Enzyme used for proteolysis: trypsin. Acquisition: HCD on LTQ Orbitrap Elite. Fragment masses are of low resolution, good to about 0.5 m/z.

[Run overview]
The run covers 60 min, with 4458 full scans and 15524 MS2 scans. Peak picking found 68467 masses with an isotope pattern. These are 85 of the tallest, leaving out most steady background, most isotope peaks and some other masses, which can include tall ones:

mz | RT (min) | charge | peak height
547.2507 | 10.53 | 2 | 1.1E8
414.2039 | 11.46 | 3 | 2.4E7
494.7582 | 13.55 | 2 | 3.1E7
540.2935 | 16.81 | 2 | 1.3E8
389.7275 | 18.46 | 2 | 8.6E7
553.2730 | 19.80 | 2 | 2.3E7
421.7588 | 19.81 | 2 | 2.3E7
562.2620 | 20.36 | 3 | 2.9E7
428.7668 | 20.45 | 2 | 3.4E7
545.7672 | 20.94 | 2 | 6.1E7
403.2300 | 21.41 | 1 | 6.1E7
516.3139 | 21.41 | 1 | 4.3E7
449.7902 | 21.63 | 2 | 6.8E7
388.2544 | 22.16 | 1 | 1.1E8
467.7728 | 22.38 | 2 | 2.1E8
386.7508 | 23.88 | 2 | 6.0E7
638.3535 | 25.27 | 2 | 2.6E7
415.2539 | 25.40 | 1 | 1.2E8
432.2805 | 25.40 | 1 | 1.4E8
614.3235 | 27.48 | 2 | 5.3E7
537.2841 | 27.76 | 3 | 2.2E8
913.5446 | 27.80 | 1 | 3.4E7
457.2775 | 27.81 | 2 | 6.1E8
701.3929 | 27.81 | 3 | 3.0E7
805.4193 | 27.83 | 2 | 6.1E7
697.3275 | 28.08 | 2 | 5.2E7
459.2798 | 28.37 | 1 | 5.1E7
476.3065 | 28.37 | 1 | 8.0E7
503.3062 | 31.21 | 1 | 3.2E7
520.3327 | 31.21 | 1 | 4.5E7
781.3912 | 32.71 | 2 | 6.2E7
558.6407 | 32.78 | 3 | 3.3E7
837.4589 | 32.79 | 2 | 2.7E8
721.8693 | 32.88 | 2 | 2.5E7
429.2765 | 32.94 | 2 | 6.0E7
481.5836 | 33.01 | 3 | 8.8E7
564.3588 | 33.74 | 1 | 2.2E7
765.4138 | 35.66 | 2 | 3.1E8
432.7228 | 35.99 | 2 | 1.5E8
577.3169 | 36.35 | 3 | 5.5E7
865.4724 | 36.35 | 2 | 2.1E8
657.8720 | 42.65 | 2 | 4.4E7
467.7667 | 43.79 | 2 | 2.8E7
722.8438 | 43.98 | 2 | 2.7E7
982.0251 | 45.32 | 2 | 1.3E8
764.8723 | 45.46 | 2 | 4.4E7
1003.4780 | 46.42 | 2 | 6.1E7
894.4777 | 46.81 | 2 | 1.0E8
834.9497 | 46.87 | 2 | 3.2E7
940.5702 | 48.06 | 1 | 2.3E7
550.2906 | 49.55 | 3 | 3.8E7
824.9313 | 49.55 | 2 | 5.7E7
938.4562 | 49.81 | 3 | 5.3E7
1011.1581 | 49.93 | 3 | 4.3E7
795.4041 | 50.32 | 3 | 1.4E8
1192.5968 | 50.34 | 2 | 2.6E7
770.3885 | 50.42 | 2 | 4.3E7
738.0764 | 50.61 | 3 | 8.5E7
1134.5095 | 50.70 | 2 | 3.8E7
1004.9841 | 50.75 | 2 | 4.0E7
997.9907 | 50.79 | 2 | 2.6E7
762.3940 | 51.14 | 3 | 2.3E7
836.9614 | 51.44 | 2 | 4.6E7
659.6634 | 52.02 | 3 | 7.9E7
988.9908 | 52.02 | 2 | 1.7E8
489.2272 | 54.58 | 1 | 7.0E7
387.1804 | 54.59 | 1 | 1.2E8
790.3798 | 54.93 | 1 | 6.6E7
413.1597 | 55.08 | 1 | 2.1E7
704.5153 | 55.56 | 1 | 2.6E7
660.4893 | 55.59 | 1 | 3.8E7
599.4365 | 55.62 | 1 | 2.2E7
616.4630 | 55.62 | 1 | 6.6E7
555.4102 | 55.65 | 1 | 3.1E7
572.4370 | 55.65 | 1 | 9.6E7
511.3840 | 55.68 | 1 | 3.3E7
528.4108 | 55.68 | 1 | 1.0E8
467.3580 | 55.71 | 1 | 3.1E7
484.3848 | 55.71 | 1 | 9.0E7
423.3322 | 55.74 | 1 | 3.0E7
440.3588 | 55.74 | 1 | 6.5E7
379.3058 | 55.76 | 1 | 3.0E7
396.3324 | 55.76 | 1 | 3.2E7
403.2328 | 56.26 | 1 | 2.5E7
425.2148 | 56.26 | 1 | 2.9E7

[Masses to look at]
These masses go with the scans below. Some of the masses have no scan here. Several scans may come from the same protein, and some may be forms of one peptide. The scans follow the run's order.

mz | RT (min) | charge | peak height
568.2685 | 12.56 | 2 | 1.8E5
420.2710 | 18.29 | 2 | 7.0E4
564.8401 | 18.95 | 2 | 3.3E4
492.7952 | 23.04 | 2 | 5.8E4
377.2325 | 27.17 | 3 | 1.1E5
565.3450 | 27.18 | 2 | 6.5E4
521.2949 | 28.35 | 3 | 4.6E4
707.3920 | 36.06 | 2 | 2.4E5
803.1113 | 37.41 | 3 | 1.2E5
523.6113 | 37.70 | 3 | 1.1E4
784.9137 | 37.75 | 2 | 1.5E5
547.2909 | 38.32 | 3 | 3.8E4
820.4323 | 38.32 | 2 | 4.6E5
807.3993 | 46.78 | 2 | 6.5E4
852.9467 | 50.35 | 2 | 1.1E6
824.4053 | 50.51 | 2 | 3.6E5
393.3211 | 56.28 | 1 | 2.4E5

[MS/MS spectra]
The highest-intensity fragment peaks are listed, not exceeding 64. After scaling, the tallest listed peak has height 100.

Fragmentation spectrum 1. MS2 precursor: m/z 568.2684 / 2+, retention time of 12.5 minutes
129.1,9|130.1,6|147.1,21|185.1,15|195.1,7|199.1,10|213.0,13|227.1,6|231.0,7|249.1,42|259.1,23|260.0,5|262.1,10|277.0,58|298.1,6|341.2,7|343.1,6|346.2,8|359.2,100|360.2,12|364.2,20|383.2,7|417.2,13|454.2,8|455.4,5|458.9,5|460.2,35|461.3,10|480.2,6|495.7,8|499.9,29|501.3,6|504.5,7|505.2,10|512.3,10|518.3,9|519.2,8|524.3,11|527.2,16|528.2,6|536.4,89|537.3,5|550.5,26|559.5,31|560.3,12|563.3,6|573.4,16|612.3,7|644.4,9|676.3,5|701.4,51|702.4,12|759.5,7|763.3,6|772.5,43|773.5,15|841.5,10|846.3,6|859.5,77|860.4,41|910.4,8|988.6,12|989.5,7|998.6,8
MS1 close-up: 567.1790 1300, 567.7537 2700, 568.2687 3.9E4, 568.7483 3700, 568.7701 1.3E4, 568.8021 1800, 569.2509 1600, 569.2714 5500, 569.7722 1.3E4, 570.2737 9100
Leading candidate: M[Oxidation]ESAGALTPDK
Reliability: very high, 99%
From: Flagellar Assembly Protein A N-terminal region domain-containing protein (Ccel_2021, B8I3M4)
Identified fragments:
359.2 → y3
859.5 → y9
277.0 → b2
701.4 → y7
772.5 → y8
249.1 → a2
860.4 → y9+i
460.2 → y4
559.5 → precursor-H2O²⁺
259.1 → b2-H2O
147.1 → y1
364.2 → b3
573.4 → y5
773.5 → y8+i
417.2 → b4-H2O
988.6 → y10
702.4 → y7+i
360.2 → y3+i
461.3 → y4+i
262.1 → y2
841.5 → y9-H2O
129.1 → y1-H2O
644.4 → y6
346.2 → b3-H2O
989.5 → b10
759.5 → b8-H2O
341.2 → y3-H2O
563.3 → b6
676.3 → b7

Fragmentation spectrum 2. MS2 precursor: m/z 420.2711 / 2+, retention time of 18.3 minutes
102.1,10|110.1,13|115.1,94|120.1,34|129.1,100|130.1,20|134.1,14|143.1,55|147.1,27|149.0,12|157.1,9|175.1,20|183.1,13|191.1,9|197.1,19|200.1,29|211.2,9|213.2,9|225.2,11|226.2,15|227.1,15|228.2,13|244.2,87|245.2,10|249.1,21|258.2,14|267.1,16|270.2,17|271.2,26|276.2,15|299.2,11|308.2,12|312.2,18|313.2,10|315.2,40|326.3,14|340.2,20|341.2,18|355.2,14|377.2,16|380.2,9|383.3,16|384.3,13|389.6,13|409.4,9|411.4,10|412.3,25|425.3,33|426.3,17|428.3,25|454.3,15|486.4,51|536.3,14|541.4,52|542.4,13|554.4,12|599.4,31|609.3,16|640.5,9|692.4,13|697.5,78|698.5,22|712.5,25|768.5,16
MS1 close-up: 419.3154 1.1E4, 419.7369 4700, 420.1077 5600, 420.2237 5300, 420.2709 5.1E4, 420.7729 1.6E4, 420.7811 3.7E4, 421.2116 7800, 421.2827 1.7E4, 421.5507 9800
Leading candidate: AAGVLLAPK
Reliability: very high, 99%
From: General stress protein (Ccel_1336, B8I192)
Identified fragments:
129.1 → y1-H2O
115.1 → a2
244.2 → y2
697.5 → y7
143.1 → b2
541.4 → y5
315.2 → y3
200.1 → b3
147.1 → y1
412.3 → b5
428.3 → y4
698.5 → y7+i
768.5 → y8
226.2 → y2-H2O
542.4 → y5+i
299.2 → b4
411.4 → precursor-H2O²⁺
640.5 → y6

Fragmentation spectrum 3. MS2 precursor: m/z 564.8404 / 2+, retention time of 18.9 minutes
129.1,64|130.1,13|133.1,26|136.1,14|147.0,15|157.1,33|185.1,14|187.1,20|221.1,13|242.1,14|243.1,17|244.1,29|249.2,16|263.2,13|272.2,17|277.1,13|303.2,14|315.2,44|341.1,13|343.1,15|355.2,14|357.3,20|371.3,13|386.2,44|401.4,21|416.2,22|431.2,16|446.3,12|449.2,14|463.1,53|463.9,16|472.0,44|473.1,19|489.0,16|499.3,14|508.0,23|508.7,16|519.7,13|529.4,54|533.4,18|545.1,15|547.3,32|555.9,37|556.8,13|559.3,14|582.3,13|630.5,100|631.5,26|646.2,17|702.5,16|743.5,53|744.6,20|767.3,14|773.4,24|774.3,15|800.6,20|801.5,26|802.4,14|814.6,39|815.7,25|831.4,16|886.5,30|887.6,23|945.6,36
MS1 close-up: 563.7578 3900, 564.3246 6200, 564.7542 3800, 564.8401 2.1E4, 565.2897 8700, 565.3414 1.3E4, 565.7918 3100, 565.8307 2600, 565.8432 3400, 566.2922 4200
Leading candidate: ADQAITILRK
Reliability: very high, 99%
From: Flagellar Assembly Protein A N-terminal region domain-containing protein (Ccel_2021, B8I3M4)
Identified fragments:
630.5 → y5
129.1 → y1-H2O
529.4 → y4
743.5 → y6
315.2 → b3
386.2 → b4
472.0 → y8²⁺
814.6 → y7
555.9 → precursor-H2O²⁺
631.5 → y5+i
815.7 → y7+i
416.2 → y3
187.1 → b2
744.6 → y6+i
303.2 → y2
499.3 → b5
582.3 → b6-H2O

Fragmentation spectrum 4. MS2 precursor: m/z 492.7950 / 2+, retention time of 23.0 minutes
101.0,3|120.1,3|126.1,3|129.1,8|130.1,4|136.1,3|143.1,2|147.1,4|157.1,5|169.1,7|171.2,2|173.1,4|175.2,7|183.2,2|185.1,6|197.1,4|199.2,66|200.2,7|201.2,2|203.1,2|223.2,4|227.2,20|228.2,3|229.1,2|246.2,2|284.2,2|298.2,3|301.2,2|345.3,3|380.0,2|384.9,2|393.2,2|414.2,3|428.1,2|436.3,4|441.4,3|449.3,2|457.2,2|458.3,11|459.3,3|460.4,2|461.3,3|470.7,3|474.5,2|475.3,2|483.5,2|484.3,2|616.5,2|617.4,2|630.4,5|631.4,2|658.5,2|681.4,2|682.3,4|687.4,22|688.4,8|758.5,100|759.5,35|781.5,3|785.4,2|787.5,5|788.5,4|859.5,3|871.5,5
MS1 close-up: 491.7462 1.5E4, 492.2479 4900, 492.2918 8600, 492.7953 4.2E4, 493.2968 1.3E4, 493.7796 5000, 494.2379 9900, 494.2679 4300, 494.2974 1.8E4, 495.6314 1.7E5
Leading candidate: LIAGGDIVAR
Reliability: very high, 99%
From: Flagellar Assembly Protein A N-terminal region domain-containing protein (Ccel_2021, B8I3M4)
Identified fragments:
758.5 → y8
199.2 → a2
759.5 → y8+i
687.4 → y7
227.2 → b2
458.3 → y4
688.4 → y7+i
175.2 → y1
871.5 → y9
630.4 → y6
436.3 → y9²⁺
298.2 → b3
345.3 → y3
459.3 → y4+i
441.4 → y4-NH3
246.2 → y2
631.4 → y6+i

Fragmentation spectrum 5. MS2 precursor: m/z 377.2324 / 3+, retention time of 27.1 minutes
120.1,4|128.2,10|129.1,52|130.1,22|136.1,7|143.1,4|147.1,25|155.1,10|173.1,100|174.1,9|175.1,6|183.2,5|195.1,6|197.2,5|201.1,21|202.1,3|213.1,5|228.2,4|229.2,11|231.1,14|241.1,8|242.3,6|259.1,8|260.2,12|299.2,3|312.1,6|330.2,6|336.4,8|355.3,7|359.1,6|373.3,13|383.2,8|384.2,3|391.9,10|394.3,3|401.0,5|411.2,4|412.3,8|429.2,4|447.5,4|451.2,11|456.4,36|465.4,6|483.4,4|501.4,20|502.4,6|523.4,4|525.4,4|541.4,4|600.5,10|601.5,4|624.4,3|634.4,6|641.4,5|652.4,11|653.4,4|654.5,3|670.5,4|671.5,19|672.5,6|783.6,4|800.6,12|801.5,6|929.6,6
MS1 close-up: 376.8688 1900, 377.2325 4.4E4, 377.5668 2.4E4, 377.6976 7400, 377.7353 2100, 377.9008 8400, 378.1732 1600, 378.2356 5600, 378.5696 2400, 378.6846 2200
Leading candidate: TVEEAVKLLK
Reliability: very high, 99%
From: Penicillin-binding protein transpeptidase (Ccel_0478, B8I6G8)
Identified fragments:
173.1 → a2
129.1 → y1-H2O
456.4 → y8-H2O²⁺
147.1 → y1
201.1 → b2
501.4 → y4
671.5 → y6
373.3 → y3
260.2 → y2
800.6 → y7
391.9 → y7-H2O²⁺
600.5 → y5
336.4 → y6²⁺
355.3 → y3-H2O
330.2 → b3
672.5 → y6+i
929.6 → y8
465.4 → y8²⁺
801.5 → y7+i
502.4 → y4+i
183.2 → b2-H2O
401.0 → y7²⁺
601.5 → y5+i

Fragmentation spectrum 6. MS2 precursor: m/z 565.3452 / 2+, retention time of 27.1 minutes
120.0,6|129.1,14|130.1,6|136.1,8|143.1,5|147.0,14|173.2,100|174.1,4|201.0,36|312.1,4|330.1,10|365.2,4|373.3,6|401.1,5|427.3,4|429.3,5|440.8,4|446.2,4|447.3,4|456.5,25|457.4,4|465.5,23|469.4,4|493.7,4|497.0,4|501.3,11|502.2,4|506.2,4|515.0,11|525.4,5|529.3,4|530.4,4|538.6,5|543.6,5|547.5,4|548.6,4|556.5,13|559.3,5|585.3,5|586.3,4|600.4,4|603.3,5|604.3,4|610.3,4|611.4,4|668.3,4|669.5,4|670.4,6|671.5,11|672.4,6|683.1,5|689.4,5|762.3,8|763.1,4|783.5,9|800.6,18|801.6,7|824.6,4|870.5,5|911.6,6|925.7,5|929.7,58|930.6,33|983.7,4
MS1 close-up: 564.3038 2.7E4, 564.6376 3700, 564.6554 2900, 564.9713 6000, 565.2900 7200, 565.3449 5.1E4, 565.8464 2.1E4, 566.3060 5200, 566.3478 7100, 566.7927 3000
The same neutral mass as scan 5, at another charge and at about the same time. Shared peaks include scan 5's y1, y3, y4, y5, y6, y7, y8 and y8²⁺.
Leading candidate: TVEEAVKLLK
Reliability: very high, 99%
From: Penicillin-binding protein transpeptidase (Ccel_0478, B8I6G8)
Identified fragments:
173.2 → a2
929.7 → y8
201.0 → b2
930.6 → y8+i
456.5 → y8-H2O²⁺
465.5 → y8²⁺
800.6 → y7
147.0 → y1
129.1 → y1-H2O
556.5 → precursor-H2O²⁺
671.5 → y6
515.0 → y9²⁺
501.3 → y4
330.1 → b3
783.5 → y7-NH3
801.6 → y7+i
373.3 → y3
911.6 → y8-H2O
672.4 → y6+i
870.5 → b8
600.4 → y5
530.4 → b5
312.1 → b3-H2O
983.7 → b9

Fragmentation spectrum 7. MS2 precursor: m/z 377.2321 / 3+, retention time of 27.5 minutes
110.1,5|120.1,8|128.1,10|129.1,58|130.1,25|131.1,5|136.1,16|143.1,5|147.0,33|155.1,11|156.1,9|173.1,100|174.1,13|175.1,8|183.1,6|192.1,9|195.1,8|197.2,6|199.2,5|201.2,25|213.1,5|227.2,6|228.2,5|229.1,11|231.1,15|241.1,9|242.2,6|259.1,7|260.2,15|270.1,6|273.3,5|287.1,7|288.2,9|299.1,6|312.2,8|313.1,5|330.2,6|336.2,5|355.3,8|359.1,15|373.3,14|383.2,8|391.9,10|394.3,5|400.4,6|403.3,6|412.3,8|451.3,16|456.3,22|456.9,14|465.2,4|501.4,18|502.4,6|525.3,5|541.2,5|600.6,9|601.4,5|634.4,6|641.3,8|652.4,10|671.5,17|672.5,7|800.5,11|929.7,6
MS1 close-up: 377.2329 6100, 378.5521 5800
Same precursor as scan 5 and at about the same time. Shared peaks include scan 5's y3, y4, y5, y6, y6²⁺, y7, y8 and y8²⁺.
Leading candidate: TVEEAVKLLK
Reliability: very high, 99%
From: Penicillin-binding protein transpeptidase (Ccel_0478, B8I6G8)
Identified fragments:
173.1 → a2
129.1 → y1-H2O
147.0 → y1
201.2 → b2
456.3 → y8-H2O²⁺
501.4 → y4
671.5 → y6
260.2 → y2
373.3 → y3
800.5 → y7
391.9 → y7-H2O²⁺
600.6 → y5
312.2 → b3-H2O
355.3 → y3-H2O
672.5 → y6+i
330.2 → b3
183.1 → b2-H2O
502.4 → y4+i
929.7 → y8
336.2 → y6²⁺
465.2 → y8²⁺

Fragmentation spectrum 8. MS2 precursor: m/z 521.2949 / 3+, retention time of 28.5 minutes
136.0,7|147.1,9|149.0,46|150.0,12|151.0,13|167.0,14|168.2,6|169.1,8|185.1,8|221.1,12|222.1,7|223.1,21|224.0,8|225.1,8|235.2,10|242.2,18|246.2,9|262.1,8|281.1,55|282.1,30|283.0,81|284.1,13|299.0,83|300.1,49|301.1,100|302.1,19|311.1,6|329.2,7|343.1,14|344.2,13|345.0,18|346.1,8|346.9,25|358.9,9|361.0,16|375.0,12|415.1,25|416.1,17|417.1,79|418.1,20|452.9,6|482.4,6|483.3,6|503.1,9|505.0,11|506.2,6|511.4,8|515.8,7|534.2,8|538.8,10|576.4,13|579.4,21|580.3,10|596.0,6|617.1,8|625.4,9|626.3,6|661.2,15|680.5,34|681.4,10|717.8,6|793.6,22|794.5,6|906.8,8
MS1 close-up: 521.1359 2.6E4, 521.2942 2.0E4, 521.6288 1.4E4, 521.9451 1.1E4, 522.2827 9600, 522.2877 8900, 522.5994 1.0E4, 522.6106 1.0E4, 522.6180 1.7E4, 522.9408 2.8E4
Leading candidate: GAIANGGDLITPHVVK
Reliability: very high, 99%
From: Penicillin-binding protein transpeptidase (Ccel_0478, B8I6G8)
Identified fragments:
680.5 → y6
793.6 → y7
579.4 → y5
242.2 → b3
661.2 → y13²⁺
580.3 → y5+i
681.4 → y6+i
147.1 → y1
246.2 → y2
625.4 → y12²⁺
511.4 → y9²⁺
794.5 → y7+i
483.3 → b11-H2O²⁺
482.4 → y4

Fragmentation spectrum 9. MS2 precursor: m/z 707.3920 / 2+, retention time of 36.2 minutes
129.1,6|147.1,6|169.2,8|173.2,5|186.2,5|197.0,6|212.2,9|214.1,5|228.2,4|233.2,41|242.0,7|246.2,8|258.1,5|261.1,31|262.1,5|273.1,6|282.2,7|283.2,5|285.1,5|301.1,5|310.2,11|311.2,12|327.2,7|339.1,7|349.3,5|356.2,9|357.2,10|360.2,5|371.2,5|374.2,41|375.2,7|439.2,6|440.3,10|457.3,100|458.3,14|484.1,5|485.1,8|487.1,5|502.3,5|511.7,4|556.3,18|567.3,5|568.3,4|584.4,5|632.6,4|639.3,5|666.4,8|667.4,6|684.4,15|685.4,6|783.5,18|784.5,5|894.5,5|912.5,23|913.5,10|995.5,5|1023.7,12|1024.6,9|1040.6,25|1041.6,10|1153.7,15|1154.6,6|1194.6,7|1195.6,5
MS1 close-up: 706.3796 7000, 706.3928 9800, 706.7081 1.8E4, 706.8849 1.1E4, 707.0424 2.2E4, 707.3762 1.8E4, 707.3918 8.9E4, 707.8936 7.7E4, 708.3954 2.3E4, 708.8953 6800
Leading candidate: M[Oxidation]LLQEVQVPNVK
Reliability: very high, 99%
From: Penicillin-binding protein transpeptidase (Ccel_0478, B8I6G8)
Identified fragments:
457.3 → y4
374.2 → b3
233.2 → a2
261.1 → b2
1040.6 → y9
912.5 → y8
556.3 → y5
783.5 → y7
1153.7 → y10
684.4 → y6
458.3 → y4+i
913.5 → y8+i
1041.6 → y9+i
440.3 → y4-NH3
357.2 → b3-NH3
356.2 → b3-H2O
485.1 → b4-NH3
666.4 → y6-H2O
246.2 → y2
375.2 → b3+i
1154.6 → y10+i
685.4 → y6+i
129.1 → y1-H2O
147.1 → y1
360.2 → y3
894.5 → y8-H2O
502.3 → b4
784.5 → y7+i
228.2 → y2-H2O

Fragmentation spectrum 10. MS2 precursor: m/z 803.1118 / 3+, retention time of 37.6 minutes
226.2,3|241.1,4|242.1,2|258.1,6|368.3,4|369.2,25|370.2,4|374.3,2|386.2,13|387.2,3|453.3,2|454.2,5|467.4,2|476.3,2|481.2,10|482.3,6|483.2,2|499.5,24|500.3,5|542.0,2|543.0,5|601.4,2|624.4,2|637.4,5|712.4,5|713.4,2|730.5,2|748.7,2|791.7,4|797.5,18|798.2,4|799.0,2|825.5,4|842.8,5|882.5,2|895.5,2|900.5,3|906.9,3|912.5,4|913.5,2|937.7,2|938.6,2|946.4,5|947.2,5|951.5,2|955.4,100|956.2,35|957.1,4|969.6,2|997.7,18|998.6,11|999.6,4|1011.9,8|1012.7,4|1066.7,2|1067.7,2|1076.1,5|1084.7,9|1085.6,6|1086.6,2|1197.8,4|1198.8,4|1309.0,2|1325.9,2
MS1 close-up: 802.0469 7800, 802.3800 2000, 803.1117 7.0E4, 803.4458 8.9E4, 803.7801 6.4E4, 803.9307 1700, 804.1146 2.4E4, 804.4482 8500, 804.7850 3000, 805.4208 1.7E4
Leading candidate: QEQIPQSTGLQLSPGIEQVKVK
Reliability: very high, 99%
From: DUF4015 domain-containing protein (Ccel_2402, B8I5J6)
Identified fragments:
955.4 → y18²⁺
369.2 → b3-NH3
499.5 → y9²⁺ or y14³⁺
997.7 → y9
797.5 → precursor-H2O³⁺
386.2 → b3
998.6 → y9+i
481.2 → b4-H2O
1084.7 → y10
258.1 → b2
1085.6 → y10+i
842.8 → y16²⁺
543.0 → y10²⁺
241.1 → b2-NH3
370.2 → b3-NH3+i
912.5 → b8
368.3 → b3-H2O
1197.8 → y11
387.2 → b3+i
969.6 → b9
374.3 → y3
748.7 → y14²⁺
1067.7 → y10-NH3
601.4 → y5
730.5 → y6
913.5 → b8+i
1325.9 → y12

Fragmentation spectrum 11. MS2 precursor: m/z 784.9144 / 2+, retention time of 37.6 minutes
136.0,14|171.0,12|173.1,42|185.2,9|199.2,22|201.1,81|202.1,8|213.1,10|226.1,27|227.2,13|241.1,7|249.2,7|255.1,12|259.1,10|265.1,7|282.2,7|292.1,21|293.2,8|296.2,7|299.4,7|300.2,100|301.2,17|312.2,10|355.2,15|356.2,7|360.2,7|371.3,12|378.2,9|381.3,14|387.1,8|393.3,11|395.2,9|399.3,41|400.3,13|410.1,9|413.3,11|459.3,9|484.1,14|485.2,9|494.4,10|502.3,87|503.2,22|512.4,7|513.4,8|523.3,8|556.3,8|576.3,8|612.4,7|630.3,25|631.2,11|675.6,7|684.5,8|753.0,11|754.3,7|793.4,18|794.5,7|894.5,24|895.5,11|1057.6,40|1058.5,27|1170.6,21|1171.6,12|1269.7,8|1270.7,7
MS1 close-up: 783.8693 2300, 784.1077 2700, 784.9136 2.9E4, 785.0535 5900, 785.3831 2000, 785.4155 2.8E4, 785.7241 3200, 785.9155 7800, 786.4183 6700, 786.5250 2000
Leading candidate: SIVVLYTYKPQEE
Reliability: very high, 99%
From: Penicillin-binding protein transpeptidase (Ccel_0478, B8I6G8)
Identified fragments:
300.2 → b3
502.3 → y4
201.1 → b2
173.1 → a2
399.3 → b4
1057.6 → y8
1058.5 → y8+i
630.3 → y5
894.5 → y7
503.2 → y4+i
1170.6 → y9
793.4 → y6
136.0 → Imm-Y
381.3 → b4-H2O
400.3 → b4+i
1171.6 → y9+i
371.3 → a4
631.2 → y5+i
895.5 → y7+i
259.1 → y2-H2O
494.4 → b5-H2O
387.1 → y3-H2O
1269.7 → y10
794.5 → y6+i
512.4 → b5
1270.7 → y10+i
612.4 → y5-H2O
675.6 → b6
282.2 → b3-H2O

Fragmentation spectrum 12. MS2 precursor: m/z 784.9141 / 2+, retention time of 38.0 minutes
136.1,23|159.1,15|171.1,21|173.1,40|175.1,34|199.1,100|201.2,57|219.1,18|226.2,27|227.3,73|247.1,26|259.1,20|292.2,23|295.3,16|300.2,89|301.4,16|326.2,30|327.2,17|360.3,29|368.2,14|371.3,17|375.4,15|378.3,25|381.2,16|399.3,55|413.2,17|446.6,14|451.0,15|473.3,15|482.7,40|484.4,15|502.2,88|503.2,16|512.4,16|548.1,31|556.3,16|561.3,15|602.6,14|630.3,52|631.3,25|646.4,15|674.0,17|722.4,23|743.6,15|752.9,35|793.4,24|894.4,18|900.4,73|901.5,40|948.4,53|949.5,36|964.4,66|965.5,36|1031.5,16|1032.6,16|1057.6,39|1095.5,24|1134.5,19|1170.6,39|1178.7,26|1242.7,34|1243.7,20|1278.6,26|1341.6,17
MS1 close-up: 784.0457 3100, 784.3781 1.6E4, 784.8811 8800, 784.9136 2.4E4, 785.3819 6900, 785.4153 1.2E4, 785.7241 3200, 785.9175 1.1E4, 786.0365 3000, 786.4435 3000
Same precursor as scan 11 and at about the same time. Recurring here: scan 11's b4, b5, y4, y5, y6, y7, y8 and y9.
Leading candidate: SIVVLYTYKPQEE
Reliability: very high, 99%
From: Penicillin-binding protein transpeptidase (Ccel_0478, B8I6G8)
Identified fragments:
300.2 → b3
502.2 → y4
201.2 → b2
399.3 → b4
630.3 → y5
173.1 → a2
1170.6 → y9
1057.6 → y8
631.3 → y5+i
793.4 → y6
136.1 → Imm-Y
259.1 → y2-H2O
894.4 → y7
371.3 → a4
503.2 → y4+i
512.4 → b5
381.2 → b4-H2O
484.4 → a5

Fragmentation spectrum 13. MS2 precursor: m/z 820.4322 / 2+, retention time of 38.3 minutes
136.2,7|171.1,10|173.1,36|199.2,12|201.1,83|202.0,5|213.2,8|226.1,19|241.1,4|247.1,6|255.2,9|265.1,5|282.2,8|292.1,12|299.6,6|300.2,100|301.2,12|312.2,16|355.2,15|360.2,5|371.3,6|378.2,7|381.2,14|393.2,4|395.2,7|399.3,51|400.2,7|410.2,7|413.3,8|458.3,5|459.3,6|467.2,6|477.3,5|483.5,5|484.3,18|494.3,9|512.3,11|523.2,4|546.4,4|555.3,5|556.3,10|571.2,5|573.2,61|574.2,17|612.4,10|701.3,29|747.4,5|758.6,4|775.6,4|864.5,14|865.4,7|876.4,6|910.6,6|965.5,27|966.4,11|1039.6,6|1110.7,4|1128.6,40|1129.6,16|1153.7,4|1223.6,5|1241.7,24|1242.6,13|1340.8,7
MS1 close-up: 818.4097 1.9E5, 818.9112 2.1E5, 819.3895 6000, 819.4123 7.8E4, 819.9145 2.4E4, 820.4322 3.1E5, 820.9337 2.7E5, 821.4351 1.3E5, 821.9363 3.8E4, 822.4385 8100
Relative to scan 11, this peptide measures about 71.04 Da heavier. Recurring here: that scan's b2, b3, b4 and b5. Moved by the same mass: that scan's y4 to 573.2 (y5 here), y5 to 701.3 (y6 here), y6 to 864.5 (y7 here), y7 to 965.5 (y8 here), y8 to 1128.6 (y9 here).
Leading candidate: SIVVLYTYKPQEEA
Reliability: very high, 99%
From: Penicillin-binding protein transpeptidase (Ccel_0478, B8I6G8)
Identified fragments:
300.2 → b3
201.1 → b2
573.2 → y5
399.3 → b4
1128.6 → y9
173.1 → a2
701.3 → y6
965.5 → y8
1241.7 → y10
484.3 → a5
574.2 → y5+i
1129.6 → y9+i
381.2 → b4-H2O
864.5 → y7
1242.6 → y10+i
512.3 → b5
966.4 → y8+i
556.3 → y5-NH3
612.4 → y10-H2O²⁺
494.3 → b5-H2O
282.2 → b3-H2O
136.2 → Imm-Y
400.2 → b4+i
1340.8 → y11
865.4 → y7+i
371.3 → a4
459.3 → y4-NH3
1039.6 → a9
1223.6 → y10-H2O
483.5 → y8²⁺
555.3 → y5-H2O
458.3 → y4-H2O
758.6 → b7-H2O

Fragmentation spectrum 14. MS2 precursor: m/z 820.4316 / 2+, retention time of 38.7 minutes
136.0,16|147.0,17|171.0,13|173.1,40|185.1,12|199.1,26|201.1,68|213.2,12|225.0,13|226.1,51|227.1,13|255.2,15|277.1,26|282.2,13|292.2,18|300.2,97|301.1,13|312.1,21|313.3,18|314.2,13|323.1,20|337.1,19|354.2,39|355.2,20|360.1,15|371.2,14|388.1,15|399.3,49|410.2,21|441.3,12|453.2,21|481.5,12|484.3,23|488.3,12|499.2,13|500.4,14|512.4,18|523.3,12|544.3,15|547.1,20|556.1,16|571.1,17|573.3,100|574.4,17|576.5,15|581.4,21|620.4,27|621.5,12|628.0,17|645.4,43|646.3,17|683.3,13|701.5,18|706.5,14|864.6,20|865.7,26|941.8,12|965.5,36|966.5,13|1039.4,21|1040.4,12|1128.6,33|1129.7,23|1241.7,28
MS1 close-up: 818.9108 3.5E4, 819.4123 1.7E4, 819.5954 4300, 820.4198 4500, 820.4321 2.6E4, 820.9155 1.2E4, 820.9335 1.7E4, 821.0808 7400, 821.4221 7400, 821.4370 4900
The same precursor as scan 13 and at about the same time. Shared peaks include that scan's b4, b5, y5, y6, y7, y8, y9 and y10.
Leading candidate: SIVVLYTYKPQEEA
Reliability: very high, 99%
From: Penicillin-binding protein transpeptidase (Ccel_0478, B8I6G8)
Identified fragments:
573.3 → y5
300.2 → b3
201.1 → b2
399.3 → b4
173.1 → a2
965.5 → y8
1128.6 → y9
1241.7 → y10
1129.7 → y9+i
864.6 → y7
512.4 → b5
701.5 → y6
574.4 → y5+i
136.0 → Imm-Y
966.5 → y8+i
282.2 → b3-H2O

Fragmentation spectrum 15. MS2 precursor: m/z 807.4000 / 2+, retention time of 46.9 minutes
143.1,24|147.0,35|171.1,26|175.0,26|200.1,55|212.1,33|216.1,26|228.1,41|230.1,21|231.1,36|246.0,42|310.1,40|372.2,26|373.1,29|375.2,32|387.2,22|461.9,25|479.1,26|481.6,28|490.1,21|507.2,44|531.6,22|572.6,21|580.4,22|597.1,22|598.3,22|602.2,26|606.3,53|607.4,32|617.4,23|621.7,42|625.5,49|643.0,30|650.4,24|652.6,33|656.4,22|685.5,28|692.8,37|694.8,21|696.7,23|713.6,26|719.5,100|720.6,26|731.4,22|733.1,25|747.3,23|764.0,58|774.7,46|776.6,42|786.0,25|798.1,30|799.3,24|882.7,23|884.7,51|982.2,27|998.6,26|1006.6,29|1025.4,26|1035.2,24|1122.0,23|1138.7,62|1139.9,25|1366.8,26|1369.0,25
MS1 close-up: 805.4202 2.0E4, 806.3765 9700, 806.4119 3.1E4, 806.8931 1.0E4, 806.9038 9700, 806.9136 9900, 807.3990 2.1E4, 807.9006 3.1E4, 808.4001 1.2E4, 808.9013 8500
Leading candidate: NLAAHVIGFTNIDND
Reliability: very high, 99%
From: Penicillin-binding protein transpeptidase (Ccel_0478, B8I6G8)
Identified fragments:
719.5 → b7
1138.7 → b11
200.1 → a2
606.3 → b6
507.2 → b5
776.6 → b8
228.1 → b2
231.1 → y2-NH3
798.1 → precursor-H2O²⁺
1006.6 → b10-H2O
720.6 → b7+i
1366.8 → b13
230.1 → y2-H2O
490.1 → b5-NH3

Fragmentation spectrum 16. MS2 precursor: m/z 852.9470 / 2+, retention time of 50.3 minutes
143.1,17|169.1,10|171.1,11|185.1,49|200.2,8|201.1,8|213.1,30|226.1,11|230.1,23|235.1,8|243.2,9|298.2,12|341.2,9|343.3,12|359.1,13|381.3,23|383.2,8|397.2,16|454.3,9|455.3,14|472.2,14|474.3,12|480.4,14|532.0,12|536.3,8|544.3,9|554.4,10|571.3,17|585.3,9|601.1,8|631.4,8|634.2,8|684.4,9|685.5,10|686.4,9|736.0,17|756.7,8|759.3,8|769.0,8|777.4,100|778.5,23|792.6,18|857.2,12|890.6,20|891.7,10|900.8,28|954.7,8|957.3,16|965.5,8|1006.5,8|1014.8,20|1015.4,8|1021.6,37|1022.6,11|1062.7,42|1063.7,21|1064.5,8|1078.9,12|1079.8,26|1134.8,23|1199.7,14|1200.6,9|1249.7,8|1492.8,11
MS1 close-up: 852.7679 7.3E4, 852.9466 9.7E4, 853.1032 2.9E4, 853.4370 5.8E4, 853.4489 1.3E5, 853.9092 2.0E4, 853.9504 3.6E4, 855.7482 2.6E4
Leading candidate: VIENDIMIPAEVFSK
Reliability: very high, 99%
From: S-layer domain protein (Ccel_1376, B8I1D2)
Identified fragments:
777.4 → y7
185.1 → a2
1021.6 → y9
213.1 → b2
778.5 → y7+i
1134.8 → y10
381.3 → y3
890.6 → y8
571.3 → b5
480.4 → y4
1492.8 → y13
1022.6 → y9+i
891.7 → y8+i
554.4 → b5-NH3
684.4 → b6
1249.7 → y11

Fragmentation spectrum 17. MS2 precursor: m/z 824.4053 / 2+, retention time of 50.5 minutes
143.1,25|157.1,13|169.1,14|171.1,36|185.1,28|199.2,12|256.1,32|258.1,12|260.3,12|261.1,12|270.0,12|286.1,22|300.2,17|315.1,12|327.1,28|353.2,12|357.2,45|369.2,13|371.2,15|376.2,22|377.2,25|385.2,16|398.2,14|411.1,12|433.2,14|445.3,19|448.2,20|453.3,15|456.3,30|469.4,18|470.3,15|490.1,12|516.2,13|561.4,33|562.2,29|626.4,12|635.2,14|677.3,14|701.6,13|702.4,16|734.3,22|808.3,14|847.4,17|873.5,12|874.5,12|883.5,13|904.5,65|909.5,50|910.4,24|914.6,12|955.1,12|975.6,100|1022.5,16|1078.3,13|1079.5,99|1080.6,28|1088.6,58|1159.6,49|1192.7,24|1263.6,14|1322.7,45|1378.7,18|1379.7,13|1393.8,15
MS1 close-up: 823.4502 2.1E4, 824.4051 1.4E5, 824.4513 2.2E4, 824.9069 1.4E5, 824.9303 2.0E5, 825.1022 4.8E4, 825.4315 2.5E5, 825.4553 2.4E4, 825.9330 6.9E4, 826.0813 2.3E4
Leading candidate: AVVDALGITMDWNDK
Reliability: very high, 99%
From: S-layer domain protein (Ccel_1376, B8I1D2)
Identified fragments:
1079.5 → y9
909.5 → y7
357.2 → a4
171.1 → b2
456.3 → b5
562.2 → y4
1080.6 → y9+i
143.1 → a2
1192.7 → y10
910.4 → y7+i
376.2 → y3
1378.7 → y12
1022.5 → y8
385.2 → b4
1263.6 → y11
677.3 → y5
808.3 → y6
1379.7 → y12+i
626.4 → b7

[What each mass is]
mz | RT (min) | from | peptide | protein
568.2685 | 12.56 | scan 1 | M[Oxidation]ESAGALTPDK | Flagellar Assembly Protein A N-terminal region domain-containing protein (B8I3M4)
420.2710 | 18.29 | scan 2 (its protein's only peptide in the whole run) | AAGVLLAPK | General stress protein (B8I192) (rests on one peptide)
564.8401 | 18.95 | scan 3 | ADQAITILRK | Flagellar Assembly Protein A N-terminal region domain-containing protein (B8I3M4)
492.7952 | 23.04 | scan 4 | LIAGGDIVAR | Flagellar Assembly Protein A N-terminal region domain-containing protein (B8I3M4)
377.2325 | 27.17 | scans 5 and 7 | TVEEAVKLLK | Penicillin-binding protein transpeptidase (B8I6G8)
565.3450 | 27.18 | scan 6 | TVEEAVKLLK | Penicillin-binding protein transpeptidase (B8I6G8)
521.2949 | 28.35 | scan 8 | GAIANGGDLITPHVVK | Penicillin-binding protein transpeptidase (B8I6G8)
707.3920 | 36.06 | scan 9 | M[Oxidation]LLQEVQVPNVK | Penicillin-binding protein transpeptidase (B8I6G8)
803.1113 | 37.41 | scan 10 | QEQIPQSTGLQLSPGIEQVKVK | DUF4015 domain-containing protein (B8I5J6)
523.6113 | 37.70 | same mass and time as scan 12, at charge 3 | SIVVLYTYKPQEE | Penicillin-binding protein transpeptidase (B8I6G8)
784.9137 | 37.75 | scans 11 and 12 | SIVVLYTYKPQEE | Penicillin-binding protein transpeptidase (B8I6G8)
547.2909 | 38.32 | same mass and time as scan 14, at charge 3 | SIVVLYTYKPQEEA | Penicillin-binding protein transpeptidase (B8I6G8)
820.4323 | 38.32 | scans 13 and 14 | SIVVLYTYKPQEEA | Penicillin-binding protein transpeptidase (B8I6G8)
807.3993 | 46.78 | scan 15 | NLAAHVIGFTNIDND | Penicillin-binding protein transpeptidase (B8I6G8)
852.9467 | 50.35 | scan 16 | VIENDIMIPAEVFSK | S-layer domain protein (B8I1D2)
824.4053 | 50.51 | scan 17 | AVVDALGITMDWNDK | S-layer domain protein (B8I1D2)
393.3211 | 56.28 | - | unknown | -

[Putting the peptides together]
- Scans 1, 3 and 4: 3 peptides of Flagellar Assembly Protein A N-terminal region domain-containing protein (Ccel_2021, B8I3M4). These scans cover residues 257-266 and 359-379 of its 463 residues.
- Scans 5, 6, 7, 8, 9, 11, 12, 13, 14 and 15: 6 peptides of Penicillin-binding protein transpeptidase (Ccel_0478, B8I6G8). These scans cover residues 162-176, 445-460, 603-614, 617-626 and 660-673 of its 734 residues.
- Scans 16 and 17: 2 peptides of S-layer domain protein (Ccel_1376, B8I1D2). These scans cover residues 248-262 and 337-351 of its 594 residues.